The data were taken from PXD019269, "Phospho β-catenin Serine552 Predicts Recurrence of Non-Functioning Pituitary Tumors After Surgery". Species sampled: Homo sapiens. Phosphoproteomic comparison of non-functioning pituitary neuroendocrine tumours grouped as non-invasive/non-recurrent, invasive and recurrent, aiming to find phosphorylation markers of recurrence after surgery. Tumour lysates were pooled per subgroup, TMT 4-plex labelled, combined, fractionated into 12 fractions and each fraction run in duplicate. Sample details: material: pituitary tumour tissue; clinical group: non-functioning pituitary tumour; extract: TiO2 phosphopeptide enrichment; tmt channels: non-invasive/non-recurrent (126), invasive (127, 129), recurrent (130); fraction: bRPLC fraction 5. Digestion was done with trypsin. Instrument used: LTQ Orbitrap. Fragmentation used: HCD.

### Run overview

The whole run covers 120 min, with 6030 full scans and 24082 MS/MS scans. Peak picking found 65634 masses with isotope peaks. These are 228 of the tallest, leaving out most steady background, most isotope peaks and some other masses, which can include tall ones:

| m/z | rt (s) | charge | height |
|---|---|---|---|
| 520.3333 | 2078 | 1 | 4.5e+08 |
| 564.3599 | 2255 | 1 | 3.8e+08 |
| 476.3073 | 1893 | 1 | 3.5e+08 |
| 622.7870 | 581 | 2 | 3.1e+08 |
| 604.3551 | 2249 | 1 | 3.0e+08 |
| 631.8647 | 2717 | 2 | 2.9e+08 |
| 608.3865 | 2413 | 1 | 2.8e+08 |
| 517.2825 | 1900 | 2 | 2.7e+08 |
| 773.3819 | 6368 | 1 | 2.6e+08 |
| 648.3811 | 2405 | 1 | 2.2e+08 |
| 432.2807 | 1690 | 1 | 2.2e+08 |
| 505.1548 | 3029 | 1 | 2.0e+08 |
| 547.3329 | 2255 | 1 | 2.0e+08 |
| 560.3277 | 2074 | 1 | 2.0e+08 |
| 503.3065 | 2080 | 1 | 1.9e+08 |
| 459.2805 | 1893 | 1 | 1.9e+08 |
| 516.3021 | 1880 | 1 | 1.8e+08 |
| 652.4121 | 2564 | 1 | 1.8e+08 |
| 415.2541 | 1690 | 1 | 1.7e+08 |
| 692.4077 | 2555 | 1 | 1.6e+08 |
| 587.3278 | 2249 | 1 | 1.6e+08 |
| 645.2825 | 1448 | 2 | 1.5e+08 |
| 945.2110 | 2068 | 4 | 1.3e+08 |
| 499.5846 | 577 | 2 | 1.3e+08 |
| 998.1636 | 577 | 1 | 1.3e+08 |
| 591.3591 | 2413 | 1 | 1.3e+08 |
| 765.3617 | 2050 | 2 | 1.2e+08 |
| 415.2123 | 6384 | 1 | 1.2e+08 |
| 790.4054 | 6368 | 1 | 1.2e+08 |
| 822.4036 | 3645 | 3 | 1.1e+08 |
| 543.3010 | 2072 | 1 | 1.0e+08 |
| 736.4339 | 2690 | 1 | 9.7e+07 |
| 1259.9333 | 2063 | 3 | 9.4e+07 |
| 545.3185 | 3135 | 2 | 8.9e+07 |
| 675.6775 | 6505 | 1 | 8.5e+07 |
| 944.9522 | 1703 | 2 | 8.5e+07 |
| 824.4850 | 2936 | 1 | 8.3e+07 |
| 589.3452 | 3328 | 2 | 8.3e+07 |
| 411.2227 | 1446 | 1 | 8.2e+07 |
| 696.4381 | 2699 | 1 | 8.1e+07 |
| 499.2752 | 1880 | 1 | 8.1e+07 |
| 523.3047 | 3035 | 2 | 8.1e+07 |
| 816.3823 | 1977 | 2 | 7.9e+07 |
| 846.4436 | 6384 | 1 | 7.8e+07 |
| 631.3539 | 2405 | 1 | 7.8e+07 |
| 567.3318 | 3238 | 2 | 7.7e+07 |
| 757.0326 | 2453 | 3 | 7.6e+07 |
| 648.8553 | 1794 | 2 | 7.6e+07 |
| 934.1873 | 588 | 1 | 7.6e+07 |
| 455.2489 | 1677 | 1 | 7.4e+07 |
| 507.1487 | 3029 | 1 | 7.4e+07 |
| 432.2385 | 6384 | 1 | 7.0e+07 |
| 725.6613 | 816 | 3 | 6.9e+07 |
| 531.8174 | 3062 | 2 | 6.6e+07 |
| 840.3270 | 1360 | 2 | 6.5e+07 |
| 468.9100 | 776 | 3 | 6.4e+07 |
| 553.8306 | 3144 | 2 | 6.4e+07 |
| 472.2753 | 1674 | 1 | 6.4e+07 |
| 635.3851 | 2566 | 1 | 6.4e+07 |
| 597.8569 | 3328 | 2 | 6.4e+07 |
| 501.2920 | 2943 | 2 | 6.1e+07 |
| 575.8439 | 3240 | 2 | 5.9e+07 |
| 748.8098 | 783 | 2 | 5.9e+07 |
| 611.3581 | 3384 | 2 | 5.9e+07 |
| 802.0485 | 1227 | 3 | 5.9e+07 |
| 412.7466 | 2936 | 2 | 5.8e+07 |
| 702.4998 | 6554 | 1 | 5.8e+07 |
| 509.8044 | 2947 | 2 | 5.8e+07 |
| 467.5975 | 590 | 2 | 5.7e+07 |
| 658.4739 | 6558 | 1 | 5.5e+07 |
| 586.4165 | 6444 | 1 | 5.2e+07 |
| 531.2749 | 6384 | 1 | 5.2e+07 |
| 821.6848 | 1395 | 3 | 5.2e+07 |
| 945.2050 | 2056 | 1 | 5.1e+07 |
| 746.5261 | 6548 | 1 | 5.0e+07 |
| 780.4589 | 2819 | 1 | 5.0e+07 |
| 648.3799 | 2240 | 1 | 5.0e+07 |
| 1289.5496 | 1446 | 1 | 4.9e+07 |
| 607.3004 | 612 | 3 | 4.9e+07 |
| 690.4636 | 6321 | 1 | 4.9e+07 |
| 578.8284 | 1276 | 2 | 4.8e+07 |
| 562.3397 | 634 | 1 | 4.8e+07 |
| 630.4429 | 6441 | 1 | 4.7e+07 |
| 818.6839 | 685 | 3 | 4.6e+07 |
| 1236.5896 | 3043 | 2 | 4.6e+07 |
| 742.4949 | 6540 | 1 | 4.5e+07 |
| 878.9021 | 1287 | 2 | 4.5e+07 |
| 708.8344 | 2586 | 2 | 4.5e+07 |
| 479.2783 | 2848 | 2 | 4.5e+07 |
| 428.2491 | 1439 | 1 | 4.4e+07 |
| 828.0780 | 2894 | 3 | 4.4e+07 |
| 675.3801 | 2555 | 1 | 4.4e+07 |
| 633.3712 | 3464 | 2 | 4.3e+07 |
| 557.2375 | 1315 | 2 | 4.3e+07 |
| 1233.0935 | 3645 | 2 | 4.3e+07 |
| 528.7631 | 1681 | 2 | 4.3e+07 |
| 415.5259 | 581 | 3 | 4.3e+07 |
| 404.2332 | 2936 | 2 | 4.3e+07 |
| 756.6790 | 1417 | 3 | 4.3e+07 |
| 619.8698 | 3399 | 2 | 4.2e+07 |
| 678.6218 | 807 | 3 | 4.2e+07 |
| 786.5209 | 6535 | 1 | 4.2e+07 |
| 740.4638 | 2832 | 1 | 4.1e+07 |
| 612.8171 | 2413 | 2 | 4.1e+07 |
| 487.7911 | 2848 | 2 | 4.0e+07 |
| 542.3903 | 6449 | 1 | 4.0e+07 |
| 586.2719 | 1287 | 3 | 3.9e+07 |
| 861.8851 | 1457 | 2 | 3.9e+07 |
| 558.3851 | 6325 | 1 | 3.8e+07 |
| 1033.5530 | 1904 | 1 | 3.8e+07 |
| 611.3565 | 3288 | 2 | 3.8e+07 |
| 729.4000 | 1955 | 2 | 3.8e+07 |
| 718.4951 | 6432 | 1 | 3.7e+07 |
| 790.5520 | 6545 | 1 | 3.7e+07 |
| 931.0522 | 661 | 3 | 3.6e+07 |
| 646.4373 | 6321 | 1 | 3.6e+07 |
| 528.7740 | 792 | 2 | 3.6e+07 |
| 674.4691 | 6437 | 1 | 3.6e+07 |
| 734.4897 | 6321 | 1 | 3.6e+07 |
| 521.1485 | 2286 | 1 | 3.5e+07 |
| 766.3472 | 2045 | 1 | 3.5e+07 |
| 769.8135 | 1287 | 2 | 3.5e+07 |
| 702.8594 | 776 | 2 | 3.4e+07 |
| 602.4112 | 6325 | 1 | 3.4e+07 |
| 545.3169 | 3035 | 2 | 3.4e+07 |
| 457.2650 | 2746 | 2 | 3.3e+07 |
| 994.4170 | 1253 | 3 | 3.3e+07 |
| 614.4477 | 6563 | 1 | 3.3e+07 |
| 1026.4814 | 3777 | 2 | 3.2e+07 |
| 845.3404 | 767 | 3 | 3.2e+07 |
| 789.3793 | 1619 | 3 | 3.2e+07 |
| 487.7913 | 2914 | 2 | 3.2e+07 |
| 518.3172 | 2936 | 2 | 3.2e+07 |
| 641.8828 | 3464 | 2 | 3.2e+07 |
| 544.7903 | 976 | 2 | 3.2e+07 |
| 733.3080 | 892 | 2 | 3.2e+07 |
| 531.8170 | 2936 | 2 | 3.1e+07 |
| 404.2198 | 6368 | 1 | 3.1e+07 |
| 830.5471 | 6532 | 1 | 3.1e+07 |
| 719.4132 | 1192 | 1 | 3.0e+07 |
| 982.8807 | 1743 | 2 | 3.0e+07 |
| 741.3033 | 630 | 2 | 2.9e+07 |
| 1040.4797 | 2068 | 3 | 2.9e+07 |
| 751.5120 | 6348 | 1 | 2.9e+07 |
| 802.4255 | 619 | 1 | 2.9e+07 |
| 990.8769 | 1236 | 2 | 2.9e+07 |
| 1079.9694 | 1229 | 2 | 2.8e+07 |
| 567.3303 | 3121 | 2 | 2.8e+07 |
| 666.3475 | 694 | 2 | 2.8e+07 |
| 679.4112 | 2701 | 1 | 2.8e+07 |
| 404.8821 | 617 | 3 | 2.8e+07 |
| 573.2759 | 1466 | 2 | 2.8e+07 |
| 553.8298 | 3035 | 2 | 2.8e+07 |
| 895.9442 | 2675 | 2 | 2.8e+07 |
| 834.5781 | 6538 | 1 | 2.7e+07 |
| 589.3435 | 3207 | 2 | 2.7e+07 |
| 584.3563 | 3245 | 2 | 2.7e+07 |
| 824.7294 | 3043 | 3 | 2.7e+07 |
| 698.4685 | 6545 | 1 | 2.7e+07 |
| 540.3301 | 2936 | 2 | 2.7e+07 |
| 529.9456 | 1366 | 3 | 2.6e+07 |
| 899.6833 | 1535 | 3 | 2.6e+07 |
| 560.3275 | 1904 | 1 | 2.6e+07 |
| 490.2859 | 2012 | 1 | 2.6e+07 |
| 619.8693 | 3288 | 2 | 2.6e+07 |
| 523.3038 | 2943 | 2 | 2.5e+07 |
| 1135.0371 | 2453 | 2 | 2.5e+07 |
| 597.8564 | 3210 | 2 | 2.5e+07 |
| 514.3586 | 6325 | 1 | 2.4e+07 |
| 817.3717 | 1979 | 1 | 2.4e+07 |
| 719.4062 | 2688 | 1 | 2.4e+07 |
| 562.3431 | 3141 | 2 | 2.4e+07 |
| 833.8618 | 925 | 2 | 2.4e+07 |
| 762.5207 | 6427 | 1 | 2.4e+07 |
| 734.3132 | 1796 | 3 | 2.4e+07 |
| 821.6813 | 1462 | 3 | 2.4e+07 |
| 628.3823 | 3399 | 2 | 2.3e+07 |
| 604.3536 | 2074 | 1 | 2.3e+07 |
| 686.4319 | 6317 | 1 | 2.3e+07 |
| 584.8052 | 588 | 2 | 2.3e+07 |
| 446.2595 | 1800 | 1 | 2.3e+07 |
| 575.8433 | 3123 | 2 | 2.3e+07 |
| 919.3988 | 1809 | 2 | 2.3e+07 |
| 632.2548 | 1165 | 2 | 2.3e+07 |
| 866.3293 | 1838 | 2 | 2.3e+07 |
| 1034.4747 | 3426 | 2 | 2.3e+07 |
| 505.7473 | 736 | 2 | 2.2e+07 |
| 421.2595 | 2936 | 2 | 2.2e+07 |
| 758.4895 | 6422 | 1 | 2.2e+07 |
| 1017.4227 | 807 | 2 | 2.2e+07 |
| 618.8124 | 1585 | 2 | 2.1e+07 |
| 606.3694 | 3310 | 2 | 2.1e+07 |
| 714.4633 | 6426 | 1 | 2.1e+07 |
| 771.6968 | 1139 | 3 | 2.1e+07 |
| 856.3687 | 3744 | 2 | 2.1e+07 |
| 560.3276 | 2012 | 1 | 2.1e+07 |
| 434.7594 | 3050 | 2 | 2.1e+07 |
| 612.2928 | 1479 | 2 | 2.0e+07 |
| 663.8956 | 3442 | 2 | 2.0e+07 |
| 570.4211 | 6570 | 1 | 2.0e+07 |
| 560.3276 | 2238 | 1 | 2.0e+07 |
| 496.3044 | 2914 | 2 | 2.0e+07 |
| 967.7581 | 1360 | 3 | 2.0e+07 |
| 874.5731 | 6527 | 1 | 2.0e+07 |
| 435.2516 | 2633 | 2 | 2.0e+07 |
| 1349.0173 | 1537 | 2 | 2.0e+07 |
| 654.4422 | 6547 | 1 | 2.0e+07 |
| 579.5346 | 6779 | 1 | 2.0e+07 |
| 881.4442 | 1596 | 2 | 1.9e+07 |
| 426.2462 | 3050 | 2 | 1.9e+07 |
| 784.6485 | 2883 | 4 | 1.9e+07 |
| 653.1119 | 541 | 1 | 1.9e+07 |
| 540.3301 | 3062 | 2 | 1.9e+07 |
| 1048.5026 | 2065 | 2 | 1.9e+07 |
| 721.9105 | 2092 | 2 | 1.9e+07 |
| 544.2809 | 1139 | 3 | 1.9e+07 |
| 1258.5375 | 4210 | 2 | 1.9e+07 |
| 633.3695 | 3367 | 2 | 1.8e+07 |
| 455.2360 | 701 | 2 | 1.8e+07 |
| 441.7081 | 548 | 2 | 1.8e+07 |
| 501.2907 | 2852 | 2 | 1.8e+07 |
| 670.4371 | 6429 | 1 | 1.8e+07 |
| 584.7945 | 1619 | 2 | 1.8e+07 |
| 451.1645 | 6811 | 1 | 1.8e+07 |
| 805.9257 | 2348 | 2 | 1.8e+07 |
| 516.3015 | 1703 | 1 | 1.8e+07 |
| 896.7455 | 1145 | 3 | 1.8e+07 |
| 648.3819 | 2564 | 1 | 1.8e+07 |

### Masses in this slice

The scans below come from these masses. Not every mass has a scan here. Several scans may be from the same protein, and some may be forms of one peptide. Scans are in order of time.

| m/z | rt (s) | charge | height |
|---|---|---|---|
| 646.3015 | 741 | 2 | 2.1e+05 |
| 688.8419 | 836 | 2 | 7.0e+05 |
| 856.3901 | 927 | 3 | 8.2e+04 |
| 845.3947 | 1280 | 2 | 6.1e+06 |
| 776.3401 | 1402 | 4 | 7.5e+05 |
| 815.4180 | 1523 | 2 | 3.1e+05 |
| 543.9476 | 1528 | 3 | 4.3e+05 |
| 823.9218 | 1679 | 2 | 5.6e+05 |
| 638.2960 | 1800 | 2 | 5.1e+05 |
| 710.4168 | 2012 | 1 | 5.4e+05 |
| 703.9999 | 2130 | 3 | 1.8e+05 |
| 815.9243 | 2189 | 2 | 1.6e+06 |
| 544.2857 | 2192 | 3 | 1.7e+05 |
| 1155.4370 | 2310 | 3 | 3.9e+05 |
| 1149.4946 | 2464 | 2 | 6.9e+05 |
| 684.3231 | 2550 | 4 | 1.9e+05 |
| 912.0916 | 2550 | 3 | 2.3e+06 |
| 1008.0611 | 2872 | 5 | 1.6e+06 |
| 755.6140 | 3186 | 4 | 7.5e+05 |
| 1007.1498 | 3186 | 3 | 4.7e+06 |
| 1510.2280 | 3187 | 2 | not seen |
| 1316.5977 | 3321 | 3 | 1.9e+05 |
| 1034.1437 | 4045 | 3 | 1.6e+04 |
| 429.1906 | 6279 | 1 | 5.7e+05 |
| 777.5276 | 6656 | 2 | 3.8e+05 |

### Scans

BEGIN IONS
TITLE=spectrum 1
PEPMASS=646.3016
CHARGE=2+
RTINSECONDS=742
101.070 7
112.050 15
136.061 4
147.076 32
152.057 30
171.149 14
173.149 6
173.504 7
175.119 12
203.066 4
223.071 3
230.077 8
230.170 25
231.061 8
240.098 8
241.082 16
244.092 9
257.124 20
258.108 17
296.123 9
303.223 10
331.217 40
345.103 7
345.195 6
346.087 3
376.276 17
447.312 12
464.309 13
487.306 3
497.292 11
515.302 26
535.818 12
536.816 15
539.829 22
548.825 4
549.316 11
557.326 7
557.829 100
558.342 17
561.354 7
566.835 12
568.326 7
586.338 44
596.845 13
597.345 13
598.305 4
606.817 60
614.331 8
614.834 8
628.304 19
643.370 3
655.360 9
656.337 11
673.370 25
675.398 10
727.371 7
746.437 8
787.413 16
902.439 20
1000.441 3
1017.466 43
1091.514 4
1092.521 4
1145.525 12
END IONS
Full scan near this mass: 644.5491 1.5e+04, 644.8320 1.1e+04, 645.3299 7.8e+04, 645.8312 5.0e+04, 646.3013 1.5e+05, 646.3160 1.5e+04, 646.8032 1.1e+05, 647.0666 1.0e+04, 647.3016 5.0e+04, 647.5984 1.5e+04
Fragment assignments: y1 +Q at 147.076, b1 +(tmt)-T at 331.217, b3 +PS at 515.302, b4 +A at 586.338, b5 +S at 673.370, b6 +N at 787.413, b7 +D at 902.439, b8 +D at 1017.466, b9 +Q at 1145.525, y2-18 at 257.124, y2-17 at 258.108, b3-18 at 497.292, b4-18 at 568.326, b5-18 at 655.360, b8-17 at 1000.441, a1 at 303.223, a3 at 487.306, a4 at 558.342, NDD internal at 345.103, imm(Q) at 101.070, intact tag at 230.170
Proposed sequence: (tmt)-TPSASNDDQQ, probability 99%

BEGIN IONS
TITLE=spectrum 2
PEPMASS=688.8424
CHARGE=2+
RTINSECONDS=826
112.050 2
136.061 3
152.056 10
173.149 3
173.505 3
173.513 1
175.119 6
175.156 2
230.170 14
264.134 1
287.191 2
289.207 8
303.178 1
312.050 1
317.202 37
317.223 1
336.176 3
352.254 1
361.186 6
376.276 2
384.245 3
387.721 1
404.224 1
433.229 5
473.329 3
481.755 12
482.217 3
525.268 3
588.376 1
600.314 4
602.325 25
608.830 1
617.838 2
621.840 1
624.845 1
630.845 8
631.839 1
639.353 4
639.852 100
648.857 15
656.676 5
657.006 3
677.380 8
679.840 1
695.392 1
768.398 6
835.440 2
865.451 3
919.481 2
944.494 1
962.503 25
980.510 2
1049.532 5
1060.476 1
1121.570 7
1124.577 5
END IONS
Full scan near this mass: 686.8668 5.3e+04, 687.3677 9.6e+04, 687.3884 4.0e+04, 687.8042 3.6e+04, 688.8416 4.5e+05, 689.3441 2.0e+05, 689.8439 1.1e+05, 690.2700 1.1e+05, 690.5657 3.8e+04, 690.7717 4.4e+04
Fragment assignments: y1 +R at 175.119, y2 +Q at 303.178, y3 +T at 404.224, y5 +PT at 602.325, y8^2 +PPS(ph) at 482.217, y9 +P at 1060.476, b1 +(tmt)-S at 317.202, y6-98^2 at 336.176, y7-98 at 768.398, y8-98 at 865.451, y8-98^2 at 433.229, y9-98 at 962.503, y9-98^2 at 481.755, b5-98 at 677.380, a1 at 289.207, prec-98^2 at 639.852, prec-18^2 at 679.840, intact tag at 230.170
Proposed sequence: (tmt)-SPPPS(ph)PTTQR, probability 98%

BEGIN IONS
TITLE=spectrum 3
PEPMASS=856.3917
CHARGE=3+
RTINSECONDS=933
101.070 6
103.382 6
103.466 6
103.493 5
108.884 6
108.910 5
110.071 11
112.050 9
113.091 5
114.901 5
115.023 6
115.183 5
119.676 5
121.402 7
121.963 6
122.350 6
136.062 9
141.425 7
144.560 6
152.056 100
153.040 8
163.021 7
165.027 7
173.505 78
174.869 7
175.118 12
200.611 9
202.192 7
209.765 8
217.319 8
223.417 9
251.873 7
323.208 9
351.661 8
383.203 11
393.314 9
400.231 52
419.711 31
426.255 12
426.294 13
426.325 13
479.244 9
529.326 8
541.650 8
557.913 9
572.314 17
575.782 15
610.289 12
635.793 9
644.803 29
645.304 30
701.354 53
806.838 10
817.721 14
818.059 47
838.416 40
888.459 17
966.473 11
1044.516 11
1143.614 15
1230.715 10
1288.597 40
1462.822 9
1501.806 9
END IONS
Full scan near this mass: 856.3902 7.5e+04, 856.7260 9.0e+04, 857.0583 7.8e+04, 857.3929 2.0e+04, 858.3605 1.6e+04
Fragment assignments: y1 +R at 175.118, y4 +PGA at 400.231, y6 +AT at 572.314, y7 +E at 701.354, y8 +H at 838.416, y8^2 at 419.711, y9 +Q at 966.473, y11^2 +PS at 575.782, b6 at 888.459, y4-17 at 383.203, y12-18^2 at 610.289, b8-98 at 1044.516, imm(Q) at 101.070, imm(H) at 110.071
Proposed sequence: (tmt)-VQQSSES(ph)STSSPSQHEATPGAR, probability 40% or (tmt)-VQQSSESSTSS(ph)PSQHEATPGAR, probability 30% or (tmt)-VQQS(ph)SESSTSSPSQHEATPGAR, probability 5% or (tmt)-VQQSSESS(ph)TSSPSQHEATPGAR, probability 5%
The fragments leave the site open.

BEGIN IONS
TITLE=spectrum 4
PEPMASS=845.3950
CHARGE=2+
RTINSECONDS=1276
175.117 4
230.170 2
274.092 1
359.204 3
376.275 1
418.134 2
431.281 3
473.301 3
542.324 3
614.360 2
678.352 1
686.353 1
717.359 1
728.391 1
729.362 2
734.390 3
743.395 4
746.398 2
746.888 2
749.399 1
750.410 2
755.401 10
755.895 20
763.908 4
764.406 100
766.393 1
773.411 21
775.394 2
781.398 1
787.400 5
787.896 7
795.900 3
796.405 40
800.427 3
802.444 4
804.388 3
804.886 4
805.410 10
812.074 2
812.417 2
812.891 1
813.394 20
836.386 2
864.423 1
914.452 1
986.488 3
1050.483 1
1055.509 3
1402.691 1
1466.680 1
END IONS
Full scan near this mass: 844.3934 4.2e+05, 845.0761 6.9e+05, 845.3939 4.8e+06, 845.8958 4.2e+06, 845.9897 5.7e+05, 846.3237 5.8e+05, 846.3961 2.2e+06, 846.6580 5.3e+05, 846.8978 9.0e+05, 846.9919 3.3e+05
Fragment assignments: y1 +R at 175.117, y6 at 678.352, y8 +GE at 864.423, y10 +GE at 1050.483, b2 +(tmt)-SR at 473.301, y6-64 at 614.360, y8-64 at 800.427, y10-64 at 986.488, b3-98 at 542.324, b5-98 at 728.391, b7-98 at 914.452, prec-98^2 at 796.405, prec-64^2 at 813.394, prec-18^2 at 836.386, intact tag at 230.170
Proposed sequence: (tmt)-SRS(ph)GEGEVSGLM(ox)R, probability 80% or (tmt)-S(ph)RSGEGEVSGLM(ox)R, probability 5%
The fragments leave the site open.

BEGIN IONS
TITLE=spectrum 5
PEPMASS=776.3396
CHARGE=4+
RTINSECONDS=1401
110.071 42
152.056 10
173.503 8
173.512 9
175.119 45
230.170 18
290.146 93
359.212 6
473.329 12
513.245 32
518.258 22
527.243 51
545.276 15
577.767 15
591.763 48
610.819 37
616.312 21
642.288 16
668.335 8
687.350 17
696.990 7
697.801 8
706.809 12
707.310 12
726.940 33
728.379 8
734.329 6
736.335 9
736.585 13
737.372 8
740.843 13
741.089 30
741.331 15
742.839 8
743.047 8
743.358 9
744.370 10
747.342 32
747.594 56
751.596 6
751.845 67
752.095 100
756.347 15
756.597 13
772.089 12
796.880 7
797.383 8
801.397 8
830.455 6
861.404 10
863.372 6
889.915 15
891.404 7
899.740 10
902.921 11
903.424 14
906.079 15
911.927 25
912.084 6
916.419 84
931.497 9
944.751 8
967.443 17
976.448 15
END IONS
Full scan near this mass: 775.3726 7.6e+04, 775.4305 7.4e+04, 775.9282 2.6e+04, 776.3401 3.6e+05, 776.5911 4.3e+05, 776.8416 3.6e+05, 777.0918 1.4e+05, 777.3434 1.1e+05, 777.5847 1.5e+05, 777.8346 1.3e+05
Fragment assignments: y1 +R at 175.119, y2 +D at 290.146, y4 +ID at 518.258, y6 +TD at 734.329, y7 +E at 863.372, y8^2 +K(tmt) at 610.819, y9^2 +D at 668.335, b1 +(tmt)-E at 359.212, b3 +GE at 545.276, b4 +A at 616.312, b5 +A at 687.350, b6 +G at 744.370, b7 +G at 801.397, b8 +D at 916.419, b9^2 +H at 527.243, b10^2 +E at 591.763, b11^2 +T at 642.288, b12^2 +E at 706.809, y12-98^2 at 796.880, y13-98^2 at 861.404, y14-98^2 at 911.927, y15-98^2 at 976.448, b12-18^2 at 697.801, prec-98^4 at 751.845, prec-17^4 at 772.089, imm(H) at 110.071, intact tag at 230.170, b12^2 isotope at 707.310, prec-98^4 isotope at 752.095, y12-98^2 isotope at 797.383
Proposed sequence: (tmt)-EGEAAGGDHETES(ph)TSDK(tmt)ETDIDDR, probability 50% or (tmt)-EGEAAGGDHETESTS(ph)DK(tmt)ETDIDDR, probability 35% or (tmt)-EGEAAGGDHETEST(ph)SDK(tmt)ETDIDDR, probability 10%
The fragments leave the site open.

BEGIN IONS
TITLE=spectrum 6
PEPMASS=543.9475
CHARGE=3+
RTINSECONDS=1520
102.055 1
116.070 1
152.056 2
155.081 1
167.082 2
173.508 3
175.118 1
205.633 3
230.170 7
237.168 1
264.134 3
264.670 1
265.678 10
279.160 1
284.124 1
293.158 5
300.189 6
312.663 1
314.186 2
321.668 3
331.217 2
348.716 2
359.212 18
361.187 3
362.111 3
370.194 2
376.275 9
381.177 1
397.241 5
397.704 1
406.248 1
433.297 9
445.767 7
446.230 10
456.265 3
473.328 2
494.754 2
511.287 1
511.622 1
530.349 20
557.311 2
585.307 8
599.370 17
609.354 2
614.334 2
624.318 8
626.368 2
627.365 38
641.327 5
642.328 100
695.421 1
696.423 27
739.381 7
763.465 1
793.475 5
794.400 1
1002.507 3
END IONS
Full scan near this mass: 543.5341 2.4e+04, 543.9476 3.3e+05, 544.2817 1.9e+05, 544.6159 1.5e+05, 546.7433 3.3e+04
Fragment assignments: y1 +K(tmt) at 376.275, y2 +G at 433.297, y3 +P at 530.349, y3^2 at 265.678, y5 +PS(ph) at 794.400, y5^2 at 397.704, y6^2 +P at 446.230, y7^2 +P at 494.754, b1 +(tmt)-E at 359.212, b2 +P at 456.265, b3 +E at 585.307, b4 +G at 642.328, b5 +P at 739.381, y4-98 at 599.370, y4-98^2 at 300.189, y5-98 at 696.423, y5-98^2 at 348.716, y6-98 at 793.475, y6-98^2 at 397.241, y7-98^2 at 445.767, b4-18 at 624.318, b8-98 at 1002.507, a1 at 331.217, a3 at 557.311, a4 at 614.334, prec-98^3 at 511.287, GP internal at 155.081, PEG internal at 284.124, PPS(ph) internal at 362.111, PEGP internal at 381.177, imm(E) at 102.055, intact tag at 230.170, prec-98^3 isotope at 511.622
Proposed sequence: (tmt)-EPEGPPPS(ph)PGK(tmt), probability 99%

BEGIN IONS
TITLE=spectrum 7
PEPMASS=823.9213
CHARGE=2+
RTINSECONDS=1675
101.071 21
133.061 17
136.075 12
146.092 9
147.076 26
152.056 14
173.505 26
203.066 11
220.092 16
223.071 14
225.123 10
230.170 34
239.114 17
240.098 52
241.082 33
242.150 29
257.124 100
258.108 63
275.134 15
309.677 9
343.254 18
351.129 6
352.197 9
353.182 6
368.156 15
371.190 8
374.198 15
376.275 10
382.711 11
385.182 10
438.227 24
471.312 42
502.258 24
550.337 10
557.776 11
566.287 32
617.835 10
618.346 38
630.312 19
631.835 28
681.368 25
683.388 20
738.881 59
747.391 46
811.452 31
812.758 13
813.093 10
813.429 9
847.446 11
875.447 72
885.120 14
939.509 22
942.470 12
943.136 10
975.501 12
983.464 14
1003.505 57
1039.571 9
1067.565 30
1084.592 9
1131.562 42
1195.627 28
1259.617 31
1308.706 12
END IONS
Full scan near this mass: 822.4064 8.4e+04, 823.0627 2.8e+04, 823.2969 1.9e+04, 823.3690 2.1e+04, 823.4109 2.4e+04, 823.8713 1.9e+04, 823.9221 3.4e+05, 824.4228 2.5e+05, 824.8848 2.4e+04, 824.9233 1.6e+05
Fragment assignments: y1 +Q at 147.076, y2 +Q at 275.134, b1 +(tmt)-L at 343.254, b2 +Q at 471.312, b3 +M(ox) at 618.346, b4 +E at 747.391, b5 +Q at 875.447, b6 +Q at 1003.505, b7 +Q at 1131.562, b8 +Q at 1259.617, y2-18 at 257.124, y2-17 at 258.108, y3-17 at 371.190, b4-64 at 683.388, b5-64 at 811.452, b6-64 at 939.509, b7-64 at 1067.565, b8-64 at 1195.627, b9-64 at 1308.706, QQQ internal at 385.182, imm(Q) at 101.071, intact tag at 230.170
Proposed sequence: (tmt)-LQM(ox)EQQQQLQQ, probability 99%

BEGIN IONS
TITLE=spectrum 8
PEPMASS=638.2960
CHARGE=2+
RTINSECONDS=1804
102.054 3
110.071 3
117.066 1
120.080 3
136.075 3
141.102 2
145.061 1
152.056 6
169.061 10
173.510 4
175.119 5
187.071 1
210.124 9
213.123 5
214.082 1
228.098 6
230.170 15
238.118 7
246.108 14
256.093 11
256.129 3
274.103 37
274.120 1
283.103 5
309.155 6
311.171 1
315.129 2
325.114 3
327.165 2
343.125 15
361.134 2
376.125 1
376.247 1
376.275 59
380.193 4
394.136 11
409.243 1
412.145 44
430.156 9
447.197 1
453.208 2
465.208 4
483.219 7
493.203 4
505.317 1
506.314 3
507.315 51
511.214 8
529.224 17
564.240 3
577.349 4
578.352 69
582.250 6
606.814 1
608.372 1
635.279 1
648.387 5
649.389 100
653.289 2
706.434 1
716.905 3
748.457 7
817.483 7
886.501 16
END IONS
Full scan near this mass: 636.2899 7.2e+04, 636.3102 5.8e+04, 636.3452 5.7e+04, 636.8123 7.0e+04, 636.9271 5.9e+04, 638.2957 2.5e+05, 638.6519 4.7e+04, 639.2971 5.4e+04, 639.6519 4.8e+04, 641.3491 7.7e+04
Fragment assignments: y1 +K(tmt) at 376.275, y2 +M at 507.315, y3 +A at 578.352, y4 +A at 649.389, y5 +V at 748.457, b2 +(ac)-SG at 187.071, b3 +S at 274.103, b4 +S at 361.134, y6-98 at 817.483, y6-98^2 at 409.243, b2-18 at 169.061, b3-18 at 256.093, b4-18 at 343.125, b5-98 at 430.156, b6-98 at 529.224, a1 at 102.054, a3 at 246.108, GS-28 internal at 117.066, GS internal at 145.061, AAM internal at 274.120, intact tag at 230.170
Proposed sequence: (ac)-SGSSS(ph)VAAMK(tmt), probability 98%

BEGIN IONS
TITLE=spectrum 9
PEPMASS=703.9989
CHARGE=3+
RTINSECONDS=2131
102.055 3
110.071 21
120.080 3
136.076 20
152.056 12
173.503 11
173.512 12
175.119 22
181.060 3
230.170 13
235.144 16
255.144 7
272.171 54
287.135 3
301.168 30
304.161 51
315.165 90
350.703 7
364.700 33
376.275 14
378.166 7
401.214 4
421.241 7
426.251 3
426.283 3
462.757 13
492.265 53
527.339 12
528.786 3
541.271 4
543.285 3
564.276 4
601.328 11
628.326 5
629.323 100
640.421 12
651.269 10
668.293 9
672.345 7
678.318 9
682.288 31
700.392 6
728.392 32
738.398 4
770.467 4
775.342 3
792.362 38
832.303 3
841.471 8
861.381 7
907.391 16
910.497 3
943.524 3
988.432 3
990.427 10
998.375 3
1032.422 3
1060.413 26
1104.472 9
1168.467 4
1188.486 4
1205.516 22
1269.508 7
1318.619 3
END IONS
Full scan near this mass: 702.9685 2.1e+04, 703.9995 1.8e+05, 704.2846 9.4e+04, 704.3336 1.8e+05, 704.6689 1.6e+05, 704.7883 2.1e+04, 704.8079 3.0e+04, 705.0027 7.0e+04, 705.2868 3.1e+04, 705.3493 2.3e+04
Fragment assignments: y1 +R at 175.119, y2 +P at 272.171, y3 +E at 401.214, y4 +Y at 564.276, y5 +N at 678.318, y6 +N at 792.362, y7 +N(deam) at 907.391, y9 +NM(ox) at 1168.467, y10 +T at 1269.508, b2 +(tmt)-FD at 492.265, b3 +H at 629.323, b3^2 at 315.165, b4 +V at 728.392, b4^2 at 364.700, b5 +I at 841.471, b5^2 at 421.241, b7^2 +TN at 528.786, b9 +M(ox)N(deam) at 1318.619, y2-17 at 255.144, y6-17 at 775.342, y8-64 at 990.427, y9-64 at 1104.472, y10-64 at 1205.516, b6-18^2 at 462.757, a3 at 601.328, a4 at 700.392, imm(E) at 102.055, imm(H) at 110.071, imm(F) at 120.080, imm(Y) at 136.076, intact tag at 230.170
Proposed sequence: (tmt)-FDHVITNM(ox)N(deam)NNYEPR, probability 99%

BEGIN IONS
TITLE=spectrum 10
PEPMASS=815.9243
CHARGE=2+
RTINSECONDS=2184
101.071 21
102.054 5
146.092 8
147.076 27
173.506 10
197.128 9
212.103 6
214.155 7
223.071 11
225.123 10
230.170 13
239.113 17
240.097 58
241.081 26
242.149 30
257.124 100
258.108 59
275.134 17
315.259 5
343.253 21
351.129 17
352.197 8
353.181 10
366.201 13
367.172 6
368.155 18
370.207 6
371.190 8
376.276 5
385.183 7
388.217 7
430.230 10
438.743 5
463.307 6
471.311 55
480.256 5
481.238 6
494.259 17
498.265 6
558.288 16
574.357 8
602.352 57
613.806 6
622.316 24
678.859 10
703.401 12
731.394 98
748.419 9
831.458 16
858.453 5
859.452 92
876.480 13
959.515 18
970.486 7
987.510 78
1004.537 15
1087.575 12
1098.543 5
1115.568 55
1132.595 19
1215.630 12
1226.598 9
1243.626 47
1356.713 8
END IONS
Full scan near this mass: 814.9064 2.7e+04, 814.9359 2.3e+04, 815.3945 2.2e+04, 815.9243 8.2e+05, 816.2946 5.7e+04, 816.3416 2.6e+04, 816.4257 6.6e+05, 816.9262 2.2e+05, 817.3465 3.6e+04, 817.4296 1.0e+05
Relative to scan 7, this peptide measures about 15.99 Da lighter. Recurring here: that scan's b1, b2, y1 and y2. Shifted by that mass: scan 7's b3 to 602.352, b4 to 731.394, b5 to 859.452, b6 to 987.510, b7 to 1115.568.
Fragment assignments: y1 +Q at 147.076, y2 +Q at 275.134, y3 +L at 388.217, b1 +(tmt)-L at 343.253, b2 +Q at 471.311, b3 +M at 602.352, b4 +E at 731.394, b5 +Q at 859.452, b6 +Q at 987.510, b7 +Q at 1115.568, b8 +Q at 1243.626, b9 +L at 1356.713, y2-18 at 257.124, y2-17 at 258.108, y3-18 at 370.207, y3-17 at 371.190, y4-18 at 498.265, b6-17 at 970.486, b7-17 at 1098.543, b8-17 at 1226.598, a1 at 315.259, a3 at 574.357, a4 at 703.401, a5 at 831.458, a6 at 959.515, a7 at 1087.575, a8 at 1215.630, QL-28 internal at 214.155, QL internal at 242.149, QQQ internal at 385.183, imm(Q) at 101.071, imm(E) at 102.054, intact tag at 230.170
Proposed sequence: (tmt)-LQMEQQQQLQQ, probability 99%

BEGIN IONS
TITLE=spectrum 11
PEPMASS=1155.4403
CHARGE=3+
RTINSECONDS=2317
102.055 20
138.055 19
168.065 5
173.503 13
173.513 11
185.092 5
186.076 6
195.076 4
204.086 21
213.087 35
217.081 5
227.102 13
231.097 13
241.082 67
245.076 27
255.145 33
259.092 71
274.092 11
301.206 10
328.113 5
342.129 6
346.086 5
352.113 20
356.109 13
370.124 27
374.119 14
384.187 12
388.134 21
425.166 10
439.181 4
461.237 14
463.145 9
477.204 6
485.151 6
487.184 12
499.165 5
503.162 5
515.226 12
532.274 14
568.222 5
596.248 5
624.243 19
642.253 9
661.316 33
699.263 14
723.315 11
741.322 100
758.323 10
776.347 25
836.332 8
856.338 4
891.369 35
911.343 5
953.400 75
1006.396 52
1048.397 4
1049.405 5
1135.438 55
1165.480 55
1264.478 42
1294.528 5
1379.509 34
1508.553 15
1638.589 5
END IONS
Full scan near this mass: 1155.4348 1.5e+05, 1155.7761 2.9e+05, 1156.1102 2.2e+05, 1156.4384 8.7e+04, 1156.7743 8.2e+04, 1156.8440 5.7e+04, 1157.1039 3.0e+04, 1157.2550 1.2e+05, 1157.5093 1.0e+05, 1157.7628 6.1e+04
Fragment assignments: y2 +HV at 255.145, y3 +E at 384.187, y4 +M at 515.226, y6 +PE at 741.322, y8 +PD at 953.400, y8^2 at 477.204, b1 +(tmt)-A at 301.206, b2 +C(cam) at 461.237, b3 +A at 532.274, b4 +E at 661.316, b5 +D at 776.347, b6 +D at 891.369, b7 +D at 1006.396, b8 +E at 1135.438, b9 +E at 1264.478, b10 +D at 1379.509, b11 +E at 1508.553, y6-18 at 723.315, DP-28 internal at 185.092, DP internal at 213.087, ED-28 internal at 217.081, PE internal at 227.102, EE-28 internal at 231.097, EE-18 internal at 241.082, ED internal at 245.076, EE internal at 259.092, DPD internal at 328.113, DPE internal at 342.129, DDD internal at 346.086, DEE-18 internal at 356.109, EEE-18 internal at 370.124, DEE internal at 374.119, EEE internal at 388.134, DPDP internal at 425.166, PDPE internal at 439.181, PEME internal at 487.184, EEDE internal at 503.162, PEMEH internal at 624.243, PDPEME internal at 699.263, imm(E) at 102.055
Proposed sequence: (tmt)-AC(cam)AEDDDEEDEEEEEEEP(ox)DPDPEMEHV at M+1, probability 90%

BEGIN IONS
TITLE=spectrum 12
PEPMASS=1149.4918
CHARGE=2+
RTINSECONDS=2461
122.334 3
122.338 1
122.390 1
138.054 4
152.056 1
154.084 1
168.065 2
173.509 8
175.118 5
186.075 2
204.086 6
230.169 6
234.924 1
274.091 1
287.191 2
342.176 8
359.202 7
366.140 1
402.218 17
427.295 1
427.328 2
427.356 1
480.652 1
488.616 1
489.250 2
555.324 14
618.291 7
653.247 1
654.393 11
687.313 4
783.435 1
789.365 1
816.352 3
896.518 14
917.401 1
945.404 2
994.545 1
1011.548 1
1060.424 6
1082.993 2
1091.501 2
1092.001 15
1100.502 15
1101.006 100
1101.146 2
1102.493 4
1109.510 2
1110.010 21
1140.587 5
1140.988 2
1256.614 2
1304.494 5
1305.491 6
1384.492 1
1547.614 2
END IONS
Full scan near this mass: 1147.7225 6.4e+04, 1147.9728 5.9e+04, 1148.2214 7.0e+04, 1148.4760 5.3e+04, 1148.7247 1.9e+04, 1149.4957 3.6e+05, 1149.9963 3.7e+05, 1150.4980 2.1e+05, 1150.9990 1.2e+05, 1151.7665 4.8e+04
Fragment assignments: y1 +R at 175.118, y3 +PS at 359.202, y5 +PV at 555.324, y6 +V at 654.393, y7 +E at 783.435, y8 +L at 896.518, y9 +D at 1011.548, y10 +E at 1140.587, b1 +(tmt)-G at 287.191, b2 +D at 402.218, b3 +S at 489.250, b4 +E at 618.291, y3-17 at 342.176, b5-98 at 687.313, b6-98 at 816.352, b7-98 at 945.404, b8-98 at 1060.424, b10-98 at 1304.494, prec-98^2 at 1100.502, prec-17^2 at 1140.988, intact tag at 230.169, b10-98 isotope at 1305.491
Proposed sequence: (tmt)-GDSES(ph)EEDEDLEVPVPSR, probability 99%

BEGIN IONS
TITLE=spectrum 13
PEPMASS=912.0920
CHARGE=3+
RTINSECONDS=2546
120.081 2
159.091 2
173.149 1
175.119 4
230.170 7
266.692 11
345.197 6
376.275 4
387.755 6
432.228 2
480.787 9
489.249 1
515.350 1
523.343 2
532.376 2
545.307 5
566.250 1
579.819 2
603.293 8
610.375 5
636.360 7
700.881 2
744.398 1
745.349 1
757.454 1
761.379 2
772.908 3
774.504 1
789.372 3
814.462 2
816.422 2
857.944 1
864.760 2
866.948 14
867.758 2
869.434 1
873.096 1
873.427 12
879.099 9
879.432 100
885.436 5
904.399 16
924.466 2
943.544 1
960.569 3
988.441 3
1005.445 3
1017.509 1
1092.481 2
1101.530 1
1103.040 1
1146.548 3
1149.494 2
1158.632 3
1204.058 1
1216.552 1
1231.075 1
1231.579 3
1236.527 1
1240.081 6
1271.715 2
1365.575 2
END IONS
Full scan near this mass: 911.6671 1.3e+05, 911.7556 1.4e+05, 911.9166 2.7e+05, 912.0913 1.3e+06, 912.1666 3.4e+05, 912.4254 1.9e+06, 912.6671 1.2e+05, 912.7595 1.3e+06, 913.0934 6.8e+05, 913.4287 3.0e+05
Fragment assignments: y1 +R at 175.119, y2 +K(tmt) at 532.376, y2^2 at 266.692, y4 +LE at 774.504, y4^2 at 387.755, y6 +GE at 960.569, y6^2 at 480.787, y7^2 +E at 545.307, b1 +(tmt)-D at 345.197, b2 +S at 432.228, b3 +G at 489.249, b4 +N at 603.293, b5 +W at 789.372, b6 +D at 904.399, b7 +T at 1005.445, b8 +S at 1092.481, b9 +G at 1149.494, b10 +S at 1236.527, b11 +E at 1365.575, y2-17 at 515.350, y6-17 at 943.544, y8-98 at 1158.632, y8-98^2 at 579.819, y9-98 at 1271.715, y9-98^2 at 636.360, y10-98^2 at 700.881, y11-98^2 at 744.398, y12-98^2 at 772.908, y13-98^2 at 816.422, y14-98^2 at 866.948, y15-98^2 at 924.466, y16-98^2 at 1017.509, y18-98^2 at 1103.040, y19-98^2 at 1146.548, b19-98^2 at 1231.579, a5 at 761.379, prec-98^3 at 879.432, imm(W) at 159.091, intact tag at 230.170
Proposed sequence: (tmt)-DSGNWDTSGSELS(ph)EGELEK(tmt)R, probability 99%

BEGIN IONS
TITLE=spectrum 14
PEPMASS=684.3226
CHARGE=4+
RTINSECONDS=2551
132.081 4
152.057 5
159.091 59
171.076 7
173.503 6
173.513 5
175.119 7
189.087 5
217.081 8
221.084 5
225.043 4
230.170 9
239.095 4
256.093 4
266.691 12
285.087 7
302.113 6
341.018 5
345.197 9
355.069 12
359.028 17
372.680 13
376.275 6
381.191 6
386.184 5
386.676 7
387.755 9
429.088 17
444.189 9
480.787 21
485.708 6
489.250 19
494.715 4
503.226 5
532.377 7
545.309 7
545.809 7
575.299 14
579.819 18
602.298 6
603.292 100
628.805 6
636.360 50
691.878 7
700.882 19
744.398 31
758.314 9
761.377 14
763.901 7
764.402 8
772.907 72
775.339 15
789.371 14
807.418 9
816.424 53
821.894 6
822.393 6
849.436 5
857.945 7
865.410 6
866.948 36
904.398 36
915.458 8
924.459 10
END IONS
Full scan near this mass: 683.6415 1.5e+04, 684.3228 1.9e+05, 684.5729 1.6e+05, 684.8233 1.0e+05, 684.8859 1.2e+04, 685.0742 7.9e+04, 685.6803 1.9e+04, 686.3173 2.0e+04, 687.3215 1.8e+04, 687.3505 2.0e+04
The same neutral mass as scan 13, in a different charge state and at about the same time. Recurring here: scan 13's b5, b6, y1, y2, y2^2, y4^2, y6^2 and y7^2.
Fragment assignments: y1 +R at 175.119, y2 +K(tmt) at 532.377, y2^2 at 266.691, y4^2 +LE at 387.755, y6^2 +GE at 480.787, y7^2 +E at 545.309, y8^2 +S(ph) at 628.805, y12^2 at 821.894, y13^2 +S at 865.410, b1 +(tmt)-D at 345.197, b3 +SG at 489.250, b4 +N at 603.292, b5 +W at 789.371, b6 +D at 904.398, y8-98^2 at 579.819, y9-98^2 at 636.360, y10-98^2 at 700.882, y11-98^2 at 744.398, y12-98^2 at 772.907, y13-98^2 at 816.424, y14-98^2 at 866.948, y15-98^2 at 924.459, a4 at 575.299, a5 at 761.377, TS-18 internal at 171.076, TS internal at 189.087, DT internal at 217.081, WD internal at 302.113, imm(W) at 159.091, intact tag at 230.170, y7^2 isotope at 545.809, y12^2 isotope at 822.393
Proposed sequence: (tmt)-DSGNWDTSGSELS(ph)EGELEK(tmt)R, probability 99%

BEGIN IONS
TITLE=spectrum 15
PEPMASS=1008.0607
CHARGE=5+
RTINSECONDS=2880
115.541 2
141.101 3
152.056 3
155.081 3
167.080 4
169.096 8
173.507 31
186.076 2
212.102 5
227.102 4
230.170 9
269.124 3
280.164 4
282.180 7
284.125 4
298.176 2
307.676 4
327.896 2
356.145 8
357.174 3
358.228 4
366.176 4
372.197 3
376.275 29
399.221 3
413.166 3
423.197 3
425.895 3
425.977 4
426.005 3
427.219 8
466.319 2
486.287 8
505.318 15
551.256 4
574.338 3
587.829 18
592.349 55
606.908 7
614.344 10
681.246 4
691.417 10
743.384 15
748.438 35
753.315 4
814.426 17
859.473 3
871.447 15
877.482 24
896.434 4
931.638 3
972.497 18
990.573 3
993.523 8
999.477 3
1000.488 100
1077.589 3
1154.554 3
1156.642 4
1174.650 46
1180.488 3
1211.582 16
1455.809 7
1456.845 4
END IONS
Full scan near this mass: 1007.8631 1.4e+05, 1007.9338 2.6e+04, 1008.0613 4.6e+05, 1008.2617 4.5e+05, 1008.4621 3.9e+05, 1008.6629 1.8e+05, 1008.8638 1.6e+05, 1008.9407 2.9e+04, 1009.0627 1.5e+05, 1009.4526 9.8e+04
Fragment assignments: y5 at 614.344, y5^2 at 307.676, y6 +E at 743.384, y6^2 at 372.197, intact tag at 230.170
Proposed sequence: (tmt)-VRK(tmt)QVNYNDAAQEDQDNQSEYSVGSEEEDEDFDERPEGR at M+1, probability 55%

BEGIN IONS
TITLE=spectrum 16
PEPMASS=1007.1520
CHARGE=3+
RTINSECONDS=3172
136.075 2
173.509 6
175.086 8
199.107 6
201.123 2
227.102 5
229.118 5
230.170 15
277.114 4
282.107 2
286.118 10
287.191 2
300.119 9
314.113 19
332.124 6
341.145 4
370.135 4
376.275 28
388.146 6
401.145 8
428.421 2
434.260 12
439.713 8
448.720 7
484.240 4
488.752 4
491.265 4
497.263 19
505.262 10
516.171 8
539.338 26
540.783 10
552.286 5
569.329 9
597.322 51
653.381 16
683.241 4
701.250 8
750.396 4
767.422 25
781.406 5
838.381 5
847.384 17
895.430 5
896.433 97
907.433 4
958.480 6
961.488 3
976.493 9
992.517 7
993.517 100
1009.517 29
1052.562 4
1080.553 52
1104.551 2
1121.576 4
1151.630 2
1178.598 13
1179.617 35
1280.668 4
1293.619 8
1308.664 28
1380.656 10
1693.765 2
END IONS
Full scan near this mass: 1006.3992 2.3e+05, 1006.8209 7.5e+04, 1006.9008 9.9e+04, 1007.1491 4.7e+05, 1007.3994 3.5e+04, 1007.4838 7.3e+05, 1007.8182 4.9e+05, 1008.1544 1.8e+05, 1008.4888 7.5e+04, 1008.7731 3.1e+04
Fragment assignments: y1 +K(tmt) at 376.275, y2 +Y at 539.338, y3 +N at 653.381, y4 +N at 767.422, y6 +PE at 993.517, y6^2 at 497.263, y7 +Q at 1121.576, y8 +G at 1178.598, y9 +N(deam) at 1293.619, y10 +S at 1380.656, b1 +(tmt)-G at 287.191, b2 +F at 434.260, b3 +Y at 597.322, b5 +PS at 781.406, b6 +D at 896.433, b7 +I at 1009.517, y4-17 at 750.396, y6-17 at 976.493, y6-17^2 at 488.752, y7-17 at 1104.551, y7-18^2 at 552.286, a3 at 569.329, PE-28 internal at 199.107, IS internal at 201.123, PE internal at 227.102, DI internal at 229.118, PSD-18 internal at 282.107, PSD internal at 300.119, PEN internal at 341.145, SN(deam)GQ internal at 388.146, imm(Y) at 136.075, intact tag at 230.170
Proposed sequence: (tmt)-GFYPSDISVEWESN(deam)GQPENNYK(tmt), probability 98%

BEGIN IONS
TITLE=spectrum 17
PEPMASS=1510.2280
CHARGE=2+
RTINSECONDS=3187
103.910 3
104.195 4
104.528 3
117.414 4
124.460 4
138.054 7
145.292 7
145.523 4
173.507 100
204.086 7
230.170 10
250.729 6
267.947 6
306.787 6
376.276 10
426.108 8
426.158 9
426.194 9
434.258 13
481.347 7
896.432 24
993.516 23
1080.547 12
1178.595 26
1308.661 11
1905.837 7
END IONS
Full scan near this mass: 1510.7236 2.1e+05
Fragment assignments: y1 +K(tmt) at 376.276, y6 at 993.516, y8 +GQ at 1178.595, b2 +(tmt)-GF at 434.258, b6 at 896.432, intact tag at 230.170
Proposed sequence: (tmt)-GFYPSDISVEWESNGQPENNYK(tmt) at M+1, probability 40% or (tmt)-GFYPSDISVEWESN(deam)GQPENNYK(tmt), probability 15%
Deamidation and a 13C precursor both add about 1 Da.

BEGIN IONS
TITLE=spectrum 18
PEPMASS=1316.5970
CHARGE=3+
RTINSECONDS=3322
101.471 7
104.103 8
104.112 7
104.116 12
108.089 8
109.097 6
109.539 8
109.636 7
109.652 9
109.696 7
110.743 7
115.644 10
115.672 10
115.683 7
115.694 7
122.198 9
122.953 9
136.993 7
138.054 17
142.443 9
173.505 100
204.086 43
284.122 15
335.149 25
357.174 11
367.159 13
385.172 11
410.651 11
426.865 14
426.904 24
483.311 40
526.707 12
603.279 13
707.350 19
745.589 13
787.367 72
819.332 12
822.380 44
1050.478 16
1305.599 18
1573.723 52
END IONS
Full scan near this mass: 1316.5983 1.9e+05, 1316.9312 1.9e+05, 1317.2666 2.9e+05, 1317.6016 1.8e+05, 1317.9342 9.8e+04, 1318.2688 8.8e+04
Fragment assignments: y2 +C(cam)R at 335.149, y6 at 707.350, y9 +LDD at 1050.478, y12 +PGT at 1305.599, y16 at 1573.723, y16^2 at 787.367, b3-98 at 483.311, PEG internal at 284.122, PEGT internal at 385.172
Proposed sequence: (tmt)-LAS(ph)PSGSTSSGLEVVAPEGTS(ph)APGGGPGTLDDSATIC(cam)R, probability 15% or (tmt)-LAS(ph)PSGSTSS(ph)GLEVVAPEGTSAPGGGPGTLDDSATIC(cam)R, probability 10% or (tmt)-LAS(ph)PSGSTS(ph)SGLEVVAPEGTSAPGGGPGTLDDSATIC(cam)R, probability 10% or (tmt)-LAS(ph)PSGSTSSGLEVVAPEGT(ph)SAPGGGPGTLDDSATIC(cam)R, probability 10%
The fragments leave the site open.

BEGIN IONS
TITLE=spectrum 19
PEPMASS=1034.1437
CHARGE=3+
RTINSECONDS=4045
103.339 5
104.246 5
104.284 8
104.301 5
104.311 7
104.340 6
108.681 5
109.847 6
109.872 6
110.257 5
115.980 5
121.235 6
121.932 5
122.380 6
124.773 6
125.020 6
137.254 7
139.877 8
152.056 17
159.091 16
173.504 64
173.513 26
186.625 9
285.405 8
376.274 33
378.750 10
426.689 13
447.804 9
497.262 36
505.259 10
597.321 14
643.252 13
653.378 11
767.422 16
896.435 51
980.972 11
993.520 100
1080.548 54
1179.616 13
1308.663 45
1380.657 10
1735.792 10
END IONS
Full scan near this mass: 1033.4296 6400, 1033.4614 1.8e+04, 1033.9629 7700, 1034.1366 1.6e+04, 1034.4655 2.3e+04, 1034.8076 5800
Fragment assignments: y1 +K(tmt) at 376.274, y3 +NY at 653.378, y4 +N at 767.422, y6 +PE at 993.520, y6^2 at 497.262, y10 at 1380.657, b3 +(tmt)-GFY at 597.321, b6 +PSD at 896.435, imm(W) at 159.091
Proposed sequence: (tmt)-GFYPSDIS(ph)VEWESN(deam)GQPENNYK(tmt) at M+1, probability 60% or (tmt)-GFYPSDIS(ph)VEWESNGQPENNYK(tmt) at M+2, probability 20% or (tmt)-GFYPSDIS(ph)VEWESNGQ(deam)PENNYK(tmt) at M+1, probability 5%
Deamidation and a 13C precursor both add about 1 Da.

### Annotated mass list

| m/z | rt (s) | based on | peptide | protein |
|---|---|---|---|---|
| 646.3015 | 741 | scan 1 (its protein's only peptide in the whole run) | (tmt)-TPSASNDDQQ | SGTA (rests on one peptide) |
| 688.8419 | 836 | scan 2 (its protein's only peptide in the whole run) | (tmt)-SPPPS(ph)PTTQR | DNM3 (rests on one peptide) |
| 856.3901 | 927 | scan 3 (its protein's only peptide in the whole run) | (tmt)-VQQSSES(ph)STSSPSQHEATPGAR (only a guess) | ZC3H11A (or a close relative), if the peptide is right (rests on one peptide) |
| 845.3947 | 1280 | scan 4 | (tmt)-SRS(ph)GEGEVSGLM(ox)R (site uncertain) | TRIM28 |
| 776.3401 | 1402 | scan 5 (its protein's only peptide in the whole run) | (tmt)-EGEAAGGDHETES(ph)TSDK(tmt)ETDIDDR (site uncertain) | CDS1 (rests on one peptide) |
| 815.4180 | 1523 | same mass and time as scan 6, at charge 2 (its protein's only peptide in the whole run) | (tmt)-EPEGPPPS(ph)PGK(tmt) | FOXL2 (rests on one peptide) |
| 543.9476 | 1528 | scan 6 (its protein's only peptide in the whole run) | (tmt)-EPEGPPPS(ph)PGK(tmt) | FOXL2 (rests on one peptide) |
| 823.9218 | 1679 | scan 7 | (tmt)-LQM(ox)EQQQQLQQ | TOMM22 |
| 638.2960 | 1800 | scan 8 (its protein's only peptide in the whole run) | (ac)-SGSSS(ph)VAAMK(tmt) | GNG5 (rests on one peptide) |
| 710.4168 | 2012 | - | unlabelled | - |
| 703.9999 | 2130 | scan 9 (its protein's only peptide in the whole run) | (tmt)-FDHVITNM(ox)N(deam)NNYEPR | C1QB (rests on one peptide) |
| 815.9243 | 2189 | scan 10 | (tmt)-LQMEQQQQLQQ | TOMM22 |
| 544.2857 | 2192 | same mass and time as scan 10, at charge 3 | (tmt)-LQMEQQQQLQQ | TOMM22 |
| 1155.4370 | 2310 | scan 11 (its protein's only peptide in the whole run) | (tmt)-AC(cam)AEDDDEEDEEEEEEEP(ox)DPDPEMEHV at M+1 | MBD3 (rests on one peptide) |
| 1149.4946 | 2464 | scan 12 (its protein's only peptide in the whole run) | (tmt)-GDSES(ph)EEDEDLEVPVPSR | PRKAR2A (rests on one peptide) |
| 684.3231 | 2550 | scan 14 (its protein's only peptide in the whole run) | (tmt)-DSGNWDTSGSELS(ph)EGELEK(tmt)R | PRPF40A (rests on one peptide) |
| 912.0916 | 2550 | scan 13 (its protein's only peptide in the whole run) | (tmt)-DSGNWDTSGSELS(ph)EGELEK(tmt)R | PRPF40A (rests on one peptide) |
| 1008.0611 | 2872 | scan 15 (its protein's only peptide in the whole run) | (tmt)-VRK(tmt)QVNYNDAAQEDQDNQSEYSVGSEEEDEDFDERPEGR at M+1 (uncertain) | CHD3, if the peptide is right (rests on one peptide) |
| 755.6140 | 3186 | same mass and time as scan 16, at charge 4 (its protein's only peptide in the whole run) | (tmt)-GFYPSDISVEWESN(deam)GQPENNYK(tmt) | IGHG2 (rests on one peptide) |
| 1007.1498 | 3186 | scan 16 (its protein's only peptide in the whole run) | (tmt)-GFYPSDISVEWESN(deam)GQPENNYK(tmt) | IGHG2 (rests on one peptide) |
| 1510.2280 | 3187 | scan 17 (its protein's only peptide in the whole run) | (tmt)-GFYPSDISVEWESNGQPENNYK(tmt) at M+1 (only a guess) | IGHG2, if the peptide is right (rests on one peptide) |
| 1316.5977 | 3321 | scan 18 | (tmt)-LAS(ph)PSGSTSSGLEVVAPEGTS(ph)APGGGPGTLDDSATIC(cam)R (only a guess) | TRIM28, if the peptide is right |
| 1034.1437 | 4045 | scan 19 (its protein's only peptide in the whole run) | (tmt)-GFYPSDIS(ph)VEWESN(deam)GQPENNYK(tmt) at M+1 (uncertain) | IGHG2 (rests on one peptide) |
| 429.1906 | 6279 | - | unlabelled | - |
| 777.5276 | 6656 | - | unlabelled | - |